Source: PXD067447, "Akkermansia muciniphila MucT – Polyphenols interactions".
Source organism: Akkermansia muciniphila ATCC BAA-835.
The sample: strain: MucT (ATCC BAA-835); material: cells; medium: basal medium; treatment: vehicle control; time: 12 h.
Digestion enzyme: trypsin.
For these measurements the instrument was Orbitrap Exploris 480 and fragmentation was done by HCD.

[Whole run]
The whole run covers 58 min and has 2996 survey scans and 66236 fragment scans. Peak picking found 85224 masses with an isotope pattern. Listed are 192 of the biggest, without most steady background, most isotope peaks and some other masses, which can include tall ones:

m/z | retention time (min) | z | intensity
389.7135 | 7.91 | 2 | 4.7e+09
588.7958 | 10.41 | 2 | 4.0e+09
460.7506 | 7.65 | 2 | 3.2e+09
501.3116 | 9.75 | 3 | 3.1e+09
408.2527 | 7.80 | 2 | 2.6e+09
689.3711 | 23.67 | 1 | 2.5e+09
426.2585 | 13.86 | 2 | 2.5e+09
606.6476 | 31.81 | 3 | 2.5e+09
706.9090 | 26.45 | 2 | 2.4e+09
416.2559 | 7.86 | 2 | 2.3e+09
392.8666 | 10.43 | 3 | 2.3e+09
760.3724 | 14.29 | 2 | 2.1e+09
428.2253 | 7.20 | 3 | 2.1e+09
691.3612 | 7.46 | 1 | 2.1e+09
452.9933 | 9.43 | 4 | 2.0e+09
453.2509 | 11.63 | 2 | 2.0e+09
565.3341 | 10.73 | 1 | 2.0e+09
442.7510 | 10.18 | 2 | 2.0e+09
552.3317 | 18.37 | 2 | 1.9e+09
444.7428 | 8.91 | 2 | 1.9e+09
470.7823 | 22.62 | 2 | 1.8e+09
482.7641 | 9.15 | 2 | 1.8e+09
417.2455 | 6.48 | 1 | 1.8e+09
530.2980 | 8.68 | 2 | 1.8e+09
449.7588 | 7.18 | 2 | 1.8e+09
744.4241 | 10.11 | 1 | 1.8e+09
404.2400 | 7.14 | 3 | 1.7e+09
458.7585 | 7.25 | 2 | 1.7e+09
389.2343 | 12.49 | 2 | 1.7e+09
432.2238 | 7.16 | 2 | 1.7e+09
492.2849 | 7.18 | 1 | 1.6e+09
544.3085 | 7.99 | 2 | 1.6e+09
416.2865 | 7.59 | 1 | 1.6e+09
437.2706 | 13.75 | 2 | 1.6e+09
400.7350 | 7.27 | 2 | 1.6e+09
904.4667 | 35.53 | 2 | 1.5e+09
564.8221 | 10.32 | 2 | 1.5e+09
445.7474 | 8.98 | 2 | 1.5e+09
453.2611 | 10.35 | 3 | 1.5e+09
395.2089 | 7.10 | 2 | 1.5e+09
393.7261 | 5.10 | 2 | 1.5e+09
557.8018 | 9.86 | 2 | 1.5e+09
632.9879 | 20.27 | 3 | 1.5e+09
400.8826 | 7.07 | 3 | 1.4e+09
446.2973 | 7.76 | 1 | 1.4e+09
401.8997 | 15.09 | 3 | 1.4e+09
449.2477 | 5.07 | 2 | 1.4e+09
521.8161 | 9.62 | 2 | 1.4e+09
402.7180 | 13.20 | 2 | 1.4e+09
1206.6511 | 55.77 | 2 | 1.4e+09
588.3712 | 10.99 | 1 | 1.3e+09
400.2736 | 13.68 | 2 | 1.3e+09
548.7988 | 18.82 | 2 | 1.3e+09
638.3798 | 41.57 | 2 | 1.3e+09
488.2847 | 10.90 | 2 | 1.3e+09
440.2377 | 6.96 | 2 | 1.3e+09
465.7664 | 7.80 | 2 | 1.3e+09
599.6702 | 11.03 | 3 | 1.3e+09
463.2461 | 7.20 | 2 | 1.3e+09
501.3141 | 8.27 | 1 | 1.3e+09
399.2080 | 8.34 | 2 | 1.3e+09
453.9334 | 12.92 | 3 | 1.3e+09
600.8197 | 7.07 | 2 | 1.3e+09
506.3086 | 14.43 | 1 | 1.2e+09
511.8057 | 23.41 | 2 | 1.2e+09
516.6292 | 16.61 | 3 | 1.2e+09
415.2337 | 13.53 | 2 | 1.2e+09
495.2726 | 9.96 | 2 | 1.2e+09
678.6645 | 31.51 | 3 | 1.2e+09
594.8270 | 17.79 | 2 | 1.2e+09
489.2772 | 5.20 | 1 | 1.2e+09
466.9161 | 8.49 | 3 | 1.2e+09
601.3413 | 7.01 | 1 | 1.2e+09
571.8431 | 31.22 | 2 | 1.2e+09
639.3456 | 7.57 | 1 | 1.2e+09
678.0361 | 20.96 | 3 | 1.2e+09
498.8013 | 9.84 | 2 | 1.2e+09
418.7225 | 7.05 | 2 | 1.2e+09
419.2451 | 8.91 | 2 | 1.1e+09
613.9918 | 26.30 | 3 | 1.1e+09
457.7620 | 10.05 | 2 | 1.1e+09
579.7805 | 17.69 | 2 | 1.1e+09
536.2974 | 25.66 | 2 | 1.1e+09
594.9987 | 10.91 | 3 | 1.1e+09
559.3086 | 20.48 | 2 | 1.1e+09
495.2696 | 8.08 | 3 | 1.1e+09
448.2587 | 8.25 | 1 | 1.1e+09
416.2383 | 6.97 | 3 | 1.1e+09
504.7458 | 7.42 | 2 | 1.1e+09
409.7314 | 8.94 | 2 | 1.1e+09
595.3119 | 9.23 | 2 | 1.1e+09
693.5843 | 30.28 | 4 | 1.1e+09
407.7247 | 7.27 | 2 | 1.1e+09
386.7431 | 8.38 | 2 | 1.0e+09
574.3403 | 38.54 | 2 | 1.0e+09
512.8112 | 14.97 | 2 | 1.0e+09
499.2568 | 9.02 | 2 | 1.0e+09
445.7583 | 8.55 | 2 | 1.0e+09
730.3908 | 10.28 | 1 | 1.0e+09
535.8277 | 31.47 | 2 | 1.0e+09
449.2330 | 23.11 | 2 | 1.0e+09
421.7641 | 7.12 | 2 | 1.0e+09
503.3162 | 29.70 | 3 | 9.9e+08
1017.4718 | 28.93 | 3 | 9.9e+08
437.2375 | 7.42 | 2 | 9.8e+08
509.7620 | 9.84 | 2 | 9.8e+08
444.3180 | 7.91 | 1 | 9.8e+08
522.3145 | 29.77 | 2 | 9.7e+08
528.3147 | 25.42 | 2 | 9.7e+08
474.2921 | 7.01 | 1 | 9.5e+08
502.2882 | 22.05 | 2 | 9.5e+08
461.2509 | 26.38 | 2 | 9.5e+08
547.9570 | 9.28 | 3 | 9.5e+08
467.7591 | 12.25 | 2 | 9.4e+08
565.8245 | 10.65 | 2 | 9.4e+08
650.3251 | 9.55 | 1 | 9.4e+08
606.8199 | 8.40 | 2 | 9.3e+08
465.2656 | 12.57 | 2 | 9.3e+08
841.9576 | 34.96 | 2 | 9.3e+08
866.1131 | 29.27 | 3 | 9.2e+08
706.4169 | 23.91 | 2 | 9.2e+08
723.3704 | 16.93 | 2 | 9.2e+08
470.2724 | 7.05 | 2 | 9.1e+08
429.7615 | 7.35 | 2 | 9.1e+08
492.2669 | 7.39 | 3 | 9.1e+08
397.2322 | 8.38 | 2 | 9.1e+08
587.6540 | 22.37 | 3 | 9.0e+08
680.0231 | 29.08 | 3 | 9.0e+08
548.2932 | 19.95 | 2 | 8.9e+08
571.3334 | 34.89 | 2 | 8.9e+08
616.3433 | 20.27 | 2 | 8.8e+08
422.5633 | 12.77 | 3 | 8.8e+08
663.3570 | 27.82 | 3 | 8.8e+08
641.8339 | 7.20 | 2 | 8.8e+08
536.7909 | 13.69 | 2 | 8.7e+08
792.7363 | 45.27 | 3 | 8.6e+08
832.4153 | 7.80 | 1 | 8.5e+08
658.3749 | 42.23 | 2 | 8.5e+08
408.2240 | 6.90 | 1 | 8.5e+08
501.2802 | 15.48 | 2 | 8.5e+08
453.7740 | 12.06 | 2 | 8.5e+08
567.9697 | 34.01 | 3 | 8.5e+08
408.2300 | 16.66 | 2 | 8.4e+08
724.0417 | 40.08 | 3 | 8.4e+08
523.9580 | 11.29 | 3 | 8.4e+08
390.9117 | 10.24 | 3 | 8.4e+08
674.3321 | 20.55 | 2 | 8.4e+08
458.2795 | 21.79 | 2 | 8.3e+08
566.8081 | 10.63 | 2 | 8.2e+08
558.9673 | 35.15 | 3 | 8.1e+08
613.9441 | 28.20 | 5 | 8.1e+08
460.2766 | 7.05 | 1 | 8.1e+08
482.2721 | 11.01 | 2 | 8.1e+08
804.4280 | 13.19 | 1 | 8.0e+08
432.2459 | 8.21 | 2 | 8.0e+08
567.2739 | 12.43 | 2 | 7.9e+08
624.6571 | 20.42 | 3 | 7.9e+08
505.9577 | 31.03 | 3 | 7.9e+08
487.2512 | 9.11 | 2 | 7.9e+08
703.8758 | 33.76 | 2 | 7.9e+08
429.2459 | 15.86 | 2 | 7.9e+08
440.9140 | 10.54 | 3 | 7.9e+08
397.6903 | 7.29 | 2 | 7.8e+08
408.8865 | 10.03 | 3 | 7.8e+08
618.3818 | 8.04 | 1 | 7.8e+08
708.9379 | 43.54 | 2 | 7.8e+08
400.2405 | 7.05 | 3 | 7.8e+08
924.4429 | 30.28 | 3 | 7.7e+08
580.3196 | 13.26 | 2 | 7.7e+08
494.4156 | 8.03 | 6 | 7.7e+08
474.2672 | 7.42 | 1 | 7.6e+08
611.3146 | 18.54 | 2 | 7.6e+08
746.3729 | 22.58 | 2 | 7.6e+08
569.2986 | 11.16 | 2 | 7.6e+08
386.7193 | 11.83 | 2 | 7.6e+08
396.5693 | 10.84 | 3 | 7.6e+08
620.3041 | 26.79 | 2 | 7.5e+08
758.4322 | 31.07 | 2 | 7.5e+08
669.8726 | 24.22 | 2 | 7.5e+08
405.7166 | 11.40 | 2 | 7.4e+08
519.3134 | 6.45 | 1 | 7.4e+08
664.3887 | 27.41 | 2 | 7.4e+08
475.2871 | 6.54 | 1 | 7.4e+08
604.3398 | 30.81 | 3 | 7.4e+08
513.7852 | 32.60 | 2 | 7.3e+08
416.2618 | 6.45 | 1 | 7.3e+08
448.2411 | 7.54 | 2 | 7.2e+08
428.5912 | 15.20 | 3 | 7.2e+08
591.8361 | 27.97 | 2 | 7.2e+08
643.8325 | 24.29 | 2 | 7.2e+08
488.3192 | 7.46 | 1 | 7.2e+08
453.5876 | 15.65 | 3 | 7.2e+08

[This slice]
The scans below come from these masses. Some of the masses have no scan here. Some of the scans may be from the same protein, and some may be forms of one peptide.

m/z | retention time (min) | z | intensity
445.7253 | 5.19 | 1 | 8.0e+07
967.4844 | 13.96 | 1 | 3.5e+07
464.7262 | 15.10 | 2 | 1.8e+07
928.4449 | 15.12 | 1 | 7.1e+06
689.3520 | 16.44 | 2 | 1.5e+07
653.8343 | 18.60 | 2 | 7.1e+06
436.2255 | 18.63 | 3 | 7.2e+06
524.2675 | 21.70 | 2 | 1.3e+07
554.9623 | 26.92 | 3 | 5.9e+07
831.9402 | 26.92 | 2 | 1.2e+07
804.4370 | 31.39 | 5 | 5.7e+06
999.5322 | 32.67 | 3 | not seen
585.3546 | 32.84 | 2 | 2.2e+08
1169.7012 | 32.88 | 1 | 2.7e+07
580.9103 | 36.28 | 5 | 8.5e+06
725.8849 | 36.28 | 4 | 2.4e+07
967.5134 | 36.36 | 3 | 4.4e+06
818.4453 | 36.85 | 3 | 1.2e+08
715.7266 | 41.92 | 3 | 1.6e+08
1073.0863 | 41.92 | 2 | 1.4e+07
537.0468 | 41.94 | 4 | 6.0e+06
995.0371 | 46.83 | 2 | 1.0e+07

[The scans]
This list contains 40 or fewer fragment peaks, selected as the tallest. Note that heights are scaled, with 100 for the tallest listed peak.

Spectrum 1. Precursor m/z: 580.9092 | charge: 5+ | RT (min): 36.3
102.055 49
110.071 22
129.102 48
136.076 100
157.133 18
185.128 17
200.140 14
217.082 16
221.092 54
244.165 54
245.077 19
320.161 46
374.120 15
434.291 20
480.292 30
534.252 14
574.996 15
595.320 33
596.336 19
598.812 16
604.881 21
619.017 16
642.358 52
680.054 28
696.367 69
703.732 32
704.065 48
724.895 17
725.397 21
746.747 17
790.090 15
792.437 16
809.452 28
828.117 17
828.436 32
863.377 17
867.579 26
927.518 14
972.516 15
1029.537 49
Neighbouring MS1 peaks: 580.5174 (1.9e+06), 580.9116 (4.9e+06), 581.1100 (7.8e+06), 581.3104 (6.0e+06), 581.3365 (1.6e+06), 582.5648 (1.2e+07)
Matched peaks: 102.055 is imm. E, 110.071 is imm. H, 129.102 is y1-H2O, 136.076 is imm. Y, 157.133 is AL-CO internal, 185.128 is AL internal, 200.140 is AK internal, 217.082 is TD internal, 221.092 is b2, 244.165 is y2, 245.077 is DE internal, 320.161 is b3, 374.120 is DEE internal, 480.292 is y4, 534.252 is b5, 595.320 is y5, 642.358 is y19^3, 680.054 is y20^3, 696.367 is y6, 703.732 is y21^3, 704.065 is y21^3 iso1, 746.747 is y22^3, 792.437 is y15^2, 809.452 is y7, 863.377 is b8, 927.518 is y18^2, 972.516 is y8, 1029.537 is y9
Proposed peptide: YGVVDEEALAAAKAAGKNIGYLTDVHPK (firm)

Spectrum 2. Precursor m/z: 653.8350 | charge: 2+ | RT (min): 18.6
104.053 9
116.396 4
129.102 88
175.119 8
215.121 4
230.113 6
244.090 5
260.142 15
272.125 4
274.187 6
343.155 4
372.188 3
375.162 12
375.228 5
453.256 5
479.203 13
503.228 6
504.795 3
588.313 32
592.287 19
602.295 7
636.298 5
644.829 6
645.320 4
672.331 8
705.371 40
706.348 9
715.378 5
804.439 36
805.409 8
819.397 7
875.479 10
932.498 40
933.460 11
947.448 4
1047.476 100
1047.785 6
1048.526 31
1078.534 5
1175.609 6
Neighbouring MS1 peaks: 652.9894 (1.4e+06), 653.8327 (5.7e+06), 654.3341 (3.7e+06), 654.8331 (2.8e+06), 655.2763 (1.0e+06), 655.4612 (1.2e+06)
Matched peaks: 104.053 is imm. M, 175.119 is y1, 260.142 is b2, 372.188 is KDGA internal, 479.203 is y4, 503.228 is b5, 588.313 is y11^2, 592.287 is y5, 602.295 is b6, 644.829 is precursor-H2O^2, 645.320 is precursor-NH3^2, 705.371 is y6, 715.378 is b7, 804.439 is y7, 875.479 is y8, 932.498 is y9, 1175.609 is y11
Proposed peptide: MKDGAVLINCSR (firm)

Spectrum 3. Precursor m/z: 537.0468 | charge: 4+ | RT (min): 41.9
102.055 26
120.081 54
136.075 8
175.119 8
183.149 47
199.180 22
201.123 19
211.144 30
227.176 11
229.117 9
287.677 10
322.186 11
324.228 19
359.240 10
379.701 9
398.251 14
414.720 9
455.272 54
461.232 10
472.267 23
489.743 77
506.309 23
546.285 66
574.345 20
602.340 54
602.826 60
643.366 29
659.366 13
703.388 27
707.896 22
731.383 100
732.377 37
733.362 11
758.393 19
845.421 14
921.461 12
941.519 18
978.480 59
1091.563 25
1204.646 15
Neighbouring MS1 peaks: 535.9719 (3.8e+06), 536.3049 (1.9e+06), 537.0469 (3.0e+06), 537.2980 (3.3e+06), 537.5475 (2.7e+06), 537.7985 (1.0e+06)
Matched peaks: 102.055 is imm. E, 120.081 is imm. F, 136.075 is imm. Y, 175.119 is y1, 183.149 is PI-CO internal, 199.180 is IL-CO internal, 211.144 is PI internal, 227.176 is IL internal, 322.186 is y5^2, 324.228 is PIL internal, 359.240 is y3, 379.701 is y6^2, 398.251 is b3, 414.720 is b7^2, 455.272 is b4, 461.232 is y7^2, 472.267 is y12^3, 489.743 is y8^2, 506.309 is y4, 546.285 is y9^2, 574.345 is a5, 602.340 is b5, 602.826 is y10^2, 643.366 is y5, 659.366 is y11^2, 703.388 is a6, 707.896 is y12^2, 731.383 is b6, 758.393 is y6, 921.461 is y7, 941.519 is b8, 978.480 is y8, 1091.563 is y9, 1204.646 is y10
Proposed peptide: RLQGFEPILLGYDHFLAR (firm)

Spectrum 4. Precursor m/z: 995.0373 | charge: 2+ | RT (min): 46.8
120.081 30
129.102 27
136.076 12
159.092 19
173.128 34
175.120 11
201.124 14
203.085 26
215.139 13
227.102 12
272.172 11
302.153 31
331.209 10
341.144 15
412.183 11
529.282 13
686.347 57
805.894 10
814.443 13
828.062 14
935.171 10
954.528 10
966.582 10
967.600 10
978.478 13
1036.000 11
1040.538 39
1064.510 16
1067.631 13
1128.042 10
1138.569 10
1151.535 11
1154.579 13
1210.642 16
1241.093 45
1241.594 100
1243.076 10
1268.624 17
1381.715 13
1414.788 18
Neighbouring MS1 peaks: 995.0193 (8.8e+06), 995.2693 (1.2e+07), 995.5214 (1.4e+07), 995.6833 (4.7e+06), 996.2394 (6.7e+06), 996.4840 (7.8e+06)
Matched peaks: 120.081 is imm. F, 136.076 is imm. Y, 175.120 is y1, 978.478 is y8, 1414.788 is y12
Proposed peptide: LQGFEPILLGYDHFLAR (tentative)
Probable second peptide in the scan: MAVLNPLKVTITTLPENAEEMAEVLNNPEKPEEGVR, 4+, precursor 994.77. Ions: 203.085 is b2, 302.153 is b3, 331.209 is y3, 529.282 is b5, 686.347 is y6, 814.443 is y7, 966.582 is b9, 1040.538 is y9, 1067.631 is b10, 1154.579 is y10, 1268.624 is y11, 1381.715 is y12

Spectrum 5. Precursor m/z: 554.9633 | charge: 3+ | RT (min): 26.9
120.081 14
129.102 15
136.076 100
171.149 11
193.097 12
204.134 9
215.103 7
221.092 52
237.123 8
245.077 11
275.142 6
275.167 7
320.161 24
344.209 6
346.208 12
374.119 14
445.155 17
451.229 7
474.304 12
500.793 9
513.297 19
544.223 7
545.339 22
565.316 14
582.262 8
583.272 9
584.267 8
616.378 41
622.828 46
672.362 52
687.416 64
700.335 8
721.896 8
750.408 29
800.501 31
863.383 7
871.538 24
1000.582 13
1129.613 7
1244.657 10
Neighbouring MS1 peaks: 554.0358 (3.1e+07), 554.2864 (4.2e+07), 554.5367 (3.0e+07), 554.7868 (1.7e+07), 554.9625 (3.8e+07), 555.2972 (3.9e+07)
Against scan 1, this peptide measures about 1237.64 Da lighter. The peaks in common include scan 1's b2, b3 and b8.
Matched peaks: 129.102 is y1-H2O, 136.076 is imm. Y, 193.097 is a2, 204.134 is y2, 215.103 is VD internal, 221.092 is b2, 245.077 is DE internal, 320.161 is b3, 344.209 is y8^2, 346.208 is y4, 374.119 is DEE internal, 445.155 is DEEA internal, 474.304 is y5, 500.793 is y11^2, 545.339 is y6, 565.316 is y12^2, 616.378 is y7, 622.828 is y13^2, 672.362 is y14^2, 687.416 is y8, 721.896 is y15^2, 750.408 is y16^2, 800.501 is y9, 863.383 is b8, 871.538 is y10, 1000.582 is y11, 1129.613 is y12, 1244.657 is y13
Proposed peptide: YGVVDEEALAAAKAAGK (firm)

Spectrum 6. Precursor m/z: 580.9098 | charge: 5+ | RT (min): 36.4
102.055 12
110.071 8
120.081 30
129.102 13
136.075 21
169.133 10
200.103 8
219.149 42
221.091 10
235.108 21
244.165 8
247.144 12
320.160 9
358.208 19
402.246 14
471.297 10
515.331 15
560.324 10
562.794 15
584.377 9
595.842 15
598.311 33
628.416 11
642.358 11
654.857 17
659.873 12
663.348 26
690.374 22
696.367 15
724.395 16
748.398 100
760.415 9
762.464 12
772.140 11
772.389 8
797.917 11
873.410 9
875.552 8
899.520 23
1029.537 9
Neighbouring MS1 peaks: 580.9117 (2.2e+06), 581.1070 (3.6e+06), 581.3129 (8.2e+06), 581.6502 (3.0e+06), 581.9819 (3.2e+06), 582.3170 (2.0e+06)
Same precursor as scan 1 and at about the same time. Shared peaks include that scan's b2, b3, y2, y6, y9 and y19^3.
Matched peaks: 102.055 is imm. E, 110.071 is imm. H, 129.102 is y1-H2O, 136.075 is imm. Y, 200.103 is AAG internal, 221.091 is b2, 244.165 is y2, 320.160 is b3, 642.358 is y19^3, 696.367 is y6, 748.398 is y14-NH3^2, 1029.537 is y9
Proposed peptide: YGVVDEEALAAAKAAGKNIGYLTDVHPK (tentative)

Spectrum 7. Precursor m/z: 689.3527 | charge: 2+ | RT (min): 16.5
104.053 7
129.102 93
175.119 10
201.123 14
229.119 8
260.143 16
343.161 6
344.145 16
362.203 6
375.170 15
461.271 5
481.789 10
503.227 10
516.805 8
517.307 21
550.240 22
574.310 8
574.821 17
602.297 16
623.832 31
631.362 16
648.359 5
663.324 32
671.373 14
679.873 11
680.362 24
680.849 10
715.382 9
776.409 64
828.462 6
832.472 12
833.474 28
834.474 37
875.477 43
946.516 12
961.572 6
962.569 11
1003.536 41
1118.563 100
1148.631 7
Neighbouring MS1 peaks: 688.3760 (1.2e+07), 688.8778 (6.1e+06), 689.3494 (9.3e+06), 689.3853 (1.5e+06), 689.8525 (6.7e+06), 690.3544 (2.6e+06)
Against scan 2, this peptide measures about 71.04 Da heavier. The peaks in common include that scan's b2, b5, b6, b7 and y1. Shifted by that mass: scan 2's y4 to 550.240, y5 to 663.324, y6 to 776.409, y7 to 875.477, y8 to 946.516.
Matched peaks: 104.053 is imm. M, 175.119 is y1, 260.143 is b2, 343.161 is DGAV internal, 375.170 is b3, 503.227 is b5, 550.240 is y4, 602.297 is b6, 623.832 is y11^2, 663.324 is y5, 715.382 is b7, 776.409 is y6, 828.462 is b8, 875.477 is y7, 946.516 is y8, 1003.536 is y9, 1118.563 is y10
Proposed peptide: MKDGAVLINC[Propionamide]SR (fair)

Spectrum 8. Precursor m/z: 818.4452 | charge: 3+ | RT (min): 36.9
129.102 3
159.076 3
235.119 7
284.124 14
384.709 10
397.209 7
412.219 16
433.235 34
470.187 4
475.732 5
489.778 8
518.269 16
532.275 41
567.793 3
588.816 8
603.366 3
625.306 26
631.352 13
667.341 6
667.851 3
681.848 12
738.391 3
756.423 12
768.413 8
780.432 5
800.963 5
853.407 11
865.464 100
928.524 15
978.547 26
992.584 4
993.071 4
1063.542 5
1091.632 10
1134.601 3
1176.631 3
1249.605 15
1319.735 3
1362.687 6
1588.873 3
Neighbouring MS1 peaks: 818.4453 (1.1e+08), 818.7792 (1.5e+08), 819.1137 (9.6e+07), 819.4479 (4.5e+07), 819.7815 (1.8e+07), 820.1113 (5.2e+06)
Matched peaks: 159.076 is a2, 235.119 is PH internal, 284.124 is b3, 384.709 is y7^2, 397.209 is PIAD internal, 412.219 is PGEK internal, 433.235 is y8^2, 470.187 is b5, 475.732 is b10^2, 489.778 is y9^2, 518.269 is y5, 532.275 is b11^2, 567.793 is b12^2, 625.306 is b13^2, 631.352 is y6, 681.848 is b14^2, 738.391 is b15^2, 756.423 is y22^3, 768.413 is y7, 800.963 is y15^2, 853.407 is b9, 865.464 is y8, 928.524 is y18^2, 978.547 is y9, 1063.542 is b11, 1091.632 is y10, 1249.605 is b13, 1319.735 is y12, 1362.687 is b14
Proposed peptide: DAPGEKPSAPIADLILPHLGANTR (firm)

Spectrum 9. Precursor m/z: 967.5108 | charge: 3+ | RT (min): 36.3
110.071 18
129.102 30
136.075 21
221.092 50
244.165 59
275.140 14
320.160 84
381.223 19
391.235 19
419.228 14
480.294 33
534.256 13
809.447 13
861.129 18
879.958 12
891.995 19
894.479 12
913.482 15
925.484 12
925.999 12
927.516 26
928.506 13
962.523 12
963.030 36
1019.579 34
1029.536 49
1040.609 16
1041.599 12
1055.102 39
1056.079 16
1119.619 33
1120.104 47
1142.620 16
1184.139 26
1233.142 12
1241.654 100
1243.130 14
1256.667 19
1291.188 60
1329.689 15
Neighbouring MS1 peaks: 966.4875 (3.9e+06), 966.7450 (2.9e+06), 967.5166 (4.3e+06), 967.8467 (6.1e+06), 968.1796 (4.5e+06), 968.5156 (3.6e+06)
The same neutral mass as scan 1, in a different charge state and at about the same time. The peaks in common include scan 1's b2, b3, b5, y2, y4, y7, y9 and y18^2.
Matched peaks: 110.071 is imm. H, 129.102 is y1-H2O, 136.075 is imm. Y, 221.092 is b2, 244.165 is y2, 320.160 is b3, 381.223 is y3, 391.235 is a4, 419.228 is b4, 480.294 is y4, 534.256 is b5, 809.447 is y7, 861.129 is y25^3, 879.958 is b18^2, 891.995 is y17^2, 927.516 is y18^2, 963.030 is y19^2, 1019.579 is y20^2, 1029.536 is y9, 1055.102 is y21^2, 1119.619 is y22^2, 1142.620 is y10, 1184.139 is y23^2, 1233.142 is y24-NH3^2, 1241.654 is y24^2, 1256.667 is y11, 1291.188 is y25^2
Proposed peptide: YGVVDEEALAAAKAAGKNIGYLTDVHPK (firm)

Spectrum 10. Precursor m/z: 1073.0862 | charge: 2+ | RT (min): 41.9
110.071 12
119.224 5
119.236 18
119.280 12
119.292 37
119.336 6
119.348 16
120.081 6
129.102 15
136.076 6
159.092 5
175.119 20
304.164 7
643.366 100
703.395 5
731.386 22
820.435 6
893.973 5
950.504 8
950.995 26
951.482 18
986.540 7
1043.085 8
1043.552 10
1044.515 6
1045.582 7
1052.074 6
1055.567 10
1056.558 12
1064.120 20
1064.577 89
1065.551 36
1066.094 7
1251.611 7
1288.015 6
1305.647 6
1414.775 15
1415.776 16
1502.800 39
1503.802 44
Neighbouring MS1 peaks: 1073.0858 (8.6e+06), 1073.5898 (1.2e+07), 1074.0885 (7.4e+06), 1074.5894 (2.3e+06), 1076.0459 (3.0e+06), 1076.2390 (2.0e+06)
Same neutral mass as scan 3, at another charge and at about the same time. The peaks in common include scan 3's b6, y1 and y5.
Matched peaks: 110.071 is imm. H, 120.081 is imm. F, 136.076 is imm. Y, 175.119 is y1, 643.366 is y5, 731.386 is b6, 820.435 is b14^2, 893.973 is b15^2, 950.504 is b16^2, 1064.577 is precursor-NH3^2, 1414.775 is y12, 1415.776 is y12 iso1, 1502.800 is b13, 1503.802 is b13 iso1
Proposed peptide: RLQGFEPILLGYDHFLAR (good)

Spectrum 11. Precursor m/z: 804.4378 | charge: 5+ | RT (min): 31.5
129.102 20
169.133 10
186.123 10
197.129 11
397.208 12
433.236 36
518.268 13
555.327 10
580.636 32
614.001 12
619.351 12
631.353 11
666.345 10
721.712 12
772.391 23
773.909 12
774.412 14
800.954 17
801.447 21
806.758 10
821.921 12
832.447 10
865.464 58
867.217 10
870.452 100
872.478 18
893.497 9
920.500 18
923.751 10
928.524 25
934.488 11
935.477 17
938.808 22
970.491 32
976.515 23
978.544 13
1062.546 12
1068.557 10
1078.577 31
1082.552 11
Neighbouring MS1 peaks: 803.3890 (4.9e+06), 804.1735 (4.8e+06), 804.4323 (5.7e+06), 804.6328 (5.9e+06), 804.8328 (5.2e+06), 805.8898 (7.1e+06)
Compared with scan 8, the neutral mass is about 1564.84 Da heavier. Shared peaks include scan 8's y5, y6, y8, y8^2, y9 and y18^2.
Matched peaks: 397.208 is PIAD internal, 433.236 is y8^2, 518.268 is y5, 555.327 is b6, 619.351 is y18^3, 631.353 is y6, 721.712 is b21^3, 806.758 is b24^3, 865.464 is y8, 893.497 is y26^3, 928.524 is y18^2, 976.515 is b29^3, 978.544 is y9
Proposed peptide: AAGKNIGYLTDVHPKDAPGEKPSAPIADLILPHLGANTR (good)

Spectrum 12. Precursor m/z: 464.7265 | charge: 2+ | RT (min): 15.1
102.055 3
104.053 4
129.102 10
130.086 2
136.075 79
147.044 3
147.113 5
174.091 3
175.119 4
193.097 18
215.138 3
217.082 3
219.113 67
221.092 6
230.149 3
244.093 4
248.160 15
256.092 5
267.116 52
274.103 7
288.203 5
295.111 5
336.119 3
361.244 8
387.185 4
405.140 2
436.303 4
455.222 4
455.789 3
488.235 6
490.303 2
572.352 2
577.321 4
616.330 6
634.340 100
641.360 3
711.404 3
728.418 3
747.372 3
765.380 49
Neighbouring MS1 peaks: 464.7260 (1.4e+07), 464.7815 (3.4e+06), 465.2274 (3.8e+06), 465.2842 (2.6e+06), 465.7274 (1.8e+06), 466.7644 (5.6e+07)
Matched peaks: 102.055 is imm. E, 104.053 is imm. M, 129.102 is y1-H2O, 130.086 is y1-NH3, 136.075 is imm. Y, 147.113 is y1, 215.138 is LT internal, 217.082 is SE internal, 230.149 is y2-H2O, 248.160 is y2, 256.092 is GSE-H2O internal, 267.116 is a2, 274.103 is GSE internal, 295.111 is b2, 361.244 is y3, 387.185 is GSEL internal, 405.140 is MGSE internal, 577.321 is y5, 616.330 is y6-H2O, 634.340 is y6, 747.372 is y7-H2O, 765.380 is y7
Proposed peptide: YMGSELTK (firm)

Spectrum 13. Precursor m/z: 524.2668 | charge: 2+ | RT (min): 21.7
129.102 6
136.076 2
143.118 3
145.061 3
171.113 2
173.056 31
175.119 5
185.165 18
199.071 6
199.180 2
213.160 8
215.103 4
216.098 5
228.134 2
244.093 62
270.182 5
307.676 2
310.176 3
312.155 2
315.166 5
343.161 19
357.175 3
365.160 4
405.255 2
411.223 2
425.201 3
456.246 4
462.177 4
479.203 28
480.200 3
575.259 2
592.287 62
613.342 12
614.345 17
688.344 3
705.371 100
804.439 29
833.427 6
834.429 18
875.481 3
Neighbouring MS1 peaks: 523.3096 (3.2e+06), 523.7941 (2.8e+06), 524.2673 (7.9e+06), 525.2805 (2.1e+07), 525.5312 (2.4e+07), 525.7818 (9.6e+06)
Relative to scan 2, the neutral mass is about 259.14 Da lighter. The peaks in common include that scan's y1, y4, y5, y6, y7 and y8. Moved by the same mass: scan 2's b5 to 244.093 (b3 here), b6 to 343.161 (b4 here), b7 to 456.246 (b5 here).
Matched peaks: 143.118 is AV-CO internal, 145.061 is a2, 171.113 is AV internal, 173.056 is b2, 175.119 is y1, 185.165 is VL-CO internal, 213.160 is VL internal, 216.098 is a3, 228.134 is IN internal, 244.093 is b3, 315.166 is a4, 343.161 is b4, 365.160 is y3, 456.246 is b5, 462.177 is y4-NH3, 479.203 is y4, 575.259 is y5-NH3, 592.287 is y5, 688.344 is y6-NH3, 705.371 is y6, 804.439 is y7, 875.481 is y8
Proposed peptide: DGAVLINCSR (firm)

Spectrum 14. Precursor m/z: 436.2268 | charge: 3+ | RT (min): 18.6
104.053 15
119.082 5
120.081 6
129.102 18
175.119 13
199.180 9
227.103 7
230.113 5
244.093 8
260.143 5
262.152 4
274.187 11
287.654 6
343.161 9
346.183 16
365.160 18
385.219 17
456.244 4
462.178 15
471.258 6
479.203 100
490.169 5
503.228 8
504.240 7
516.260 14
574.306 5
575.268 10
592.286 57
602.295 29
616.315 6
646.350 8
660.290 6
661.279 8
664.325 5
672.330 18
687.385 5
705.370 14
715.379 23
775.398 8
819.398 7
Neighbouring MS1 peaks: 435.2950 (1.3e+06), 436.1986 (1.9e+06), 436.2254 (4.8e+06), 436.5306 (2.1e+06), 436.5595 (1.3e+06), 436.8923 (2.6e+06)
Same neutral mass as scan 2, at another charge and at about the same time. Shared peaks include that scan's b2, b5, b6, b7, y1, y4, y5 and y6.
Matched peaks: 104.053 is imm. M, 175.119 is y1, 244.093 is DGA internal, 260.143 is b2, 262.152 is y2, 343.161 is DGAV internal, 365.160 is y3, 462.178 is y4-NH3, 479.203 is y4, 503.228 is b5, 574.306 is a6, 592.286 is y5, 602.295 is b6, 687.385 is a7, 705.370 is y6, 715.379 is b7
Proposed peptide: MKDGAVLINCSR (firm)

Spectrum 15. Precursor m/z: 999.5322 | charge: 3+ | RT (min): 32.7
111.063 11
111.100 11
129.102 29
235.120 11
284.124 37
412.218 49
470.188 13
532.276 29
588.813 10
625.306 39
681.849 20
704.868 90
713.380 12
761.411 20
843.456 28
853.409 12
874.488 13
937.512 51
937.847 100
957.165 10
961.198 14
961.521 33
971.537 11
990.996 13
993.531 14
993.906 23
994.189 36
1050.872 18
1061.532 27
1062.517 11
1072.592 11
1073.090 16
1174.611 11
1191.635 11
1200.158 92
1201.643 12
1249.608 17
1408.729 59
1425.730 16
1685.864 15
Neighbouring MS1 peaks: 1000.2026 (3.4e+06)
Compared with scan 8, this peptide measures about 543.26 Da heavier. Recurring here: scan 8's b3, b5, b9, b11^2, b13, b13^2 and b14^2. Moved by the same mass, divided by the ion's charge: scan 8's y5 to 1061.532 (y10 here), y6 to 1174.611 (y11 here), y8 to 1408.729 (y13 here), y8^2 to 704.868 (y13^2 here), y9^2 to 761.411 (y14^2 here).
Matched peaks: 129.102 is y1-H2O, 235.120 is PH internal, 284.124 is b3, 412.218 is PGEK internal, 470.188 is b5, 532.276 is b11^2, 625.306 is b13^2, 681.849 is b14^2, 704.868 is y13^2, 761.411 is y14^2, 843.456 is b17^2, 853.409 is b9, 874.488 is y16^2, 937.512 is y27^3, 937.847 is y27^3 iso1, 993.531 is precursor-H2O^3, 1061.532 is y10, 1072.592 is y20^2, 1073.090 is y20^2 iso1, 1174.611 is y11, 1191.635 is y23-NH3^2, 1200.158 is y23^2, 1249.608 is b13, 1408.729 is y13, 1425.730 is b28^2
Proposed peptide: DAPGEKPSAPIADLILPHLGANTREANTK (good)

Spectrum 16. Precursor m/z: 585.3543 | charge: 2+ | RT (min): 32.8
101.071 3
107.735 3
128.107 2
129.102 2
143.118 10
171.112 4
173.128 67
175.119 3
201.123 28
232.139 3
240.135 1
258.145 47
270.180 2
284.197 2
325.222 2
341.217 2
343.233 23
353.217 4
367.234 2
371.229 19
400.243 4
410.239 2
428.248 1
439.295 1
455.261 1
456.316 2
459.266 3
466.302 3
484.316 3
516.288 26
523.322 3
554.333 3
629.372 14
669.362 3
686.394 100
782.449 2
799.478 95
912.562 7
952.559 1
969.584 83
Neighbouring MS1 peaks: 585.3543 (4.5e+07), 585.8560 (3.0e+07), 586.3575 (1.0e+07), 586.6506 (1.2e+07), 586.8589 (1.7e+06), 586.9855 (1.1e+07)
Matched peaks: 143.118 is GI-CO internal, 171.112 is GI internal, 173.128 is a2, 175.119 is y1, 201.123 is b2, 232.139 is y2, 240.135 is b3-H2O, 258.145 is b3, 270.180 is VGI internal, 284.197 is GII internal, 341.217 is GIIG internal, 343.233 is a4, 353.217 is b4-H2O, 371.229 is b4, 400.243 is y8^2, 456.316 is a5, 459.266 is y4, 466.302 is b5-H2O, 484.316 is b5, 516.288 is y5, 523.322 is b6-H2O, 629.372 is y6, 669.362 is y7-NH3, 686.394 is y7, 782.449 is y8-NH3, 799.478 is y8, 912.562 is y9, 952.559 is y10-NH3, 969.584 is y10
Proposed peptide: TVGIIGLGNIGR (firm)

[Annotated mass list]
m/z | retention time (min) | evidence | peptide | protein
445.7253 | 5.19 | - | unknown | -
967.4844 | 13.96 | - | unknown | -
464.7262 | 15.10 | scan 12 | YMGSELTK | D-3-phosphoglycerate dehydrogenase (B2UQ07)
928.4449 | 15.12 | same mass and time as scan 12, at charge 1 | YMGSELTK | D-3-phosphoglycerate dehydrogenase (B2UQ07)
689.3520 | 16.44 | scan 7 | MKDGAVLINC[Propionamide]SR (uncertain) | D-3-phosphoglycerate dehydrogenase (B2UQ07), if the peptide is right
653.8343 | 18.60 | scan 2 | MKDGAVLINCSR | D-3-phosphoglycerate dehydrogenase (B2UQ07)
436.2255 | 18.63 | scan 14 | MKDGAVLINCSR | D-3-phosphoglycerate dehydrogenase (B2UQ07)
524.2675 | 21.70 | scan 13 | DGAVLINCSR | D-3-phosphoglycerate dehydrogenase (B2UQ07)
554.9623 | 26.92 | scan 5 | YGVVDEEALAAAKAAGK | D-3-phosphoglycerate dehydrogenase (B2UQ07)
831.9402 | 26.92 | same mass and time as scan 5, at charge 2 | YGVVDEEALAAAKAAGK | D-3-phosphoglycerate dehydrogenase (B2UQ07)
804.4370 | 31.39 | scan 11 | AAGKNIGYLTDVHPKDAPGEKPSAPIADLILPHLGANTR | D-3-phosphoglycerate dehydrogenase (B2UQ07)
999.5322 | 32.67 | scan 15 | DAPGEKPSAPIADLILPHLGANTREANTK | D-3-phosphoglycerate dehydrogenase (B2UQ07)
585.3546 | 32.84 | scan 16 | TVGIIGLGNIGR | D-3-phosphoglycerate dehydrogenase (B2UQ07)
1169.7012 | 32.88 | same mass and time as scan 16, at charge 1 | TVGIIGLGNIGR | D-3-phosphoglycerate dehydrogenase (B2UQ07)
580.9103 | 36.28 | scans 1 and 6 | YGVVDEEALAAAKAAGKNIGYLTDVHPK | D-3-phosphoglycerate dehydrogenase (B2UQ07)
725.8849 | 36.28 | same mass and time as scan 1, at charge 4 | YGVVDEEALAAAKAAGKNIGYLTDVHPK | D-3-phosphoglycerate dehydrogenase (B2UQ07)
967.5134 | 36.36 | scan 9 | YGVVDEEALAAAKAAGKNIGYLTDVHPK | D-3-phosphoglycerate dehydrogenase (B2UQ07)
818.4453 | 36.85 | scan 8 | DAPGEKPSAPIADLILPHLGANTR | D-3-phosphoglycerate dehydrogenase (B2UQ07)
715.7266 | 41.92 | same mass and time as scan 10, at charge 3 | RLQGFEPILLGYDHFLAR | D-3-phosphoglycerate dehydrogenase (B2UQ07)
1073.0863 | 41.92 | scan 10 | RLQGFEPILLGYDHFLAR | D-3-phosphoglycerate dehydrogenase (B2UQ07)
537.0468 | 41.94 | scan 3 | RLQGFEPILLGYDHFLAR | D-3-phosphoglycerate dehydrogenase (B2UQ07)
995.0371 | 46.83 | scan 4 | LQGFEPILLGYDHFLAR (uncertain) | D-3-phosphoglycerate dehydrogenase (B2UQ07), if the peptide is right

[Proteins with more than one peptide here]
- Scans 1, 2, 3, 5, 8, 9, 10, 11, 12, 13, 14, 15 and 16: 10 peptides of D-3-phosphoglycerate dehydrogenase (Amuc_0705, B2UQ07). These scans cover residues 132-139, 141-152, 157-174 and 219-287 of its 523 residues. Scans 4, 6 and 7 may belong here too.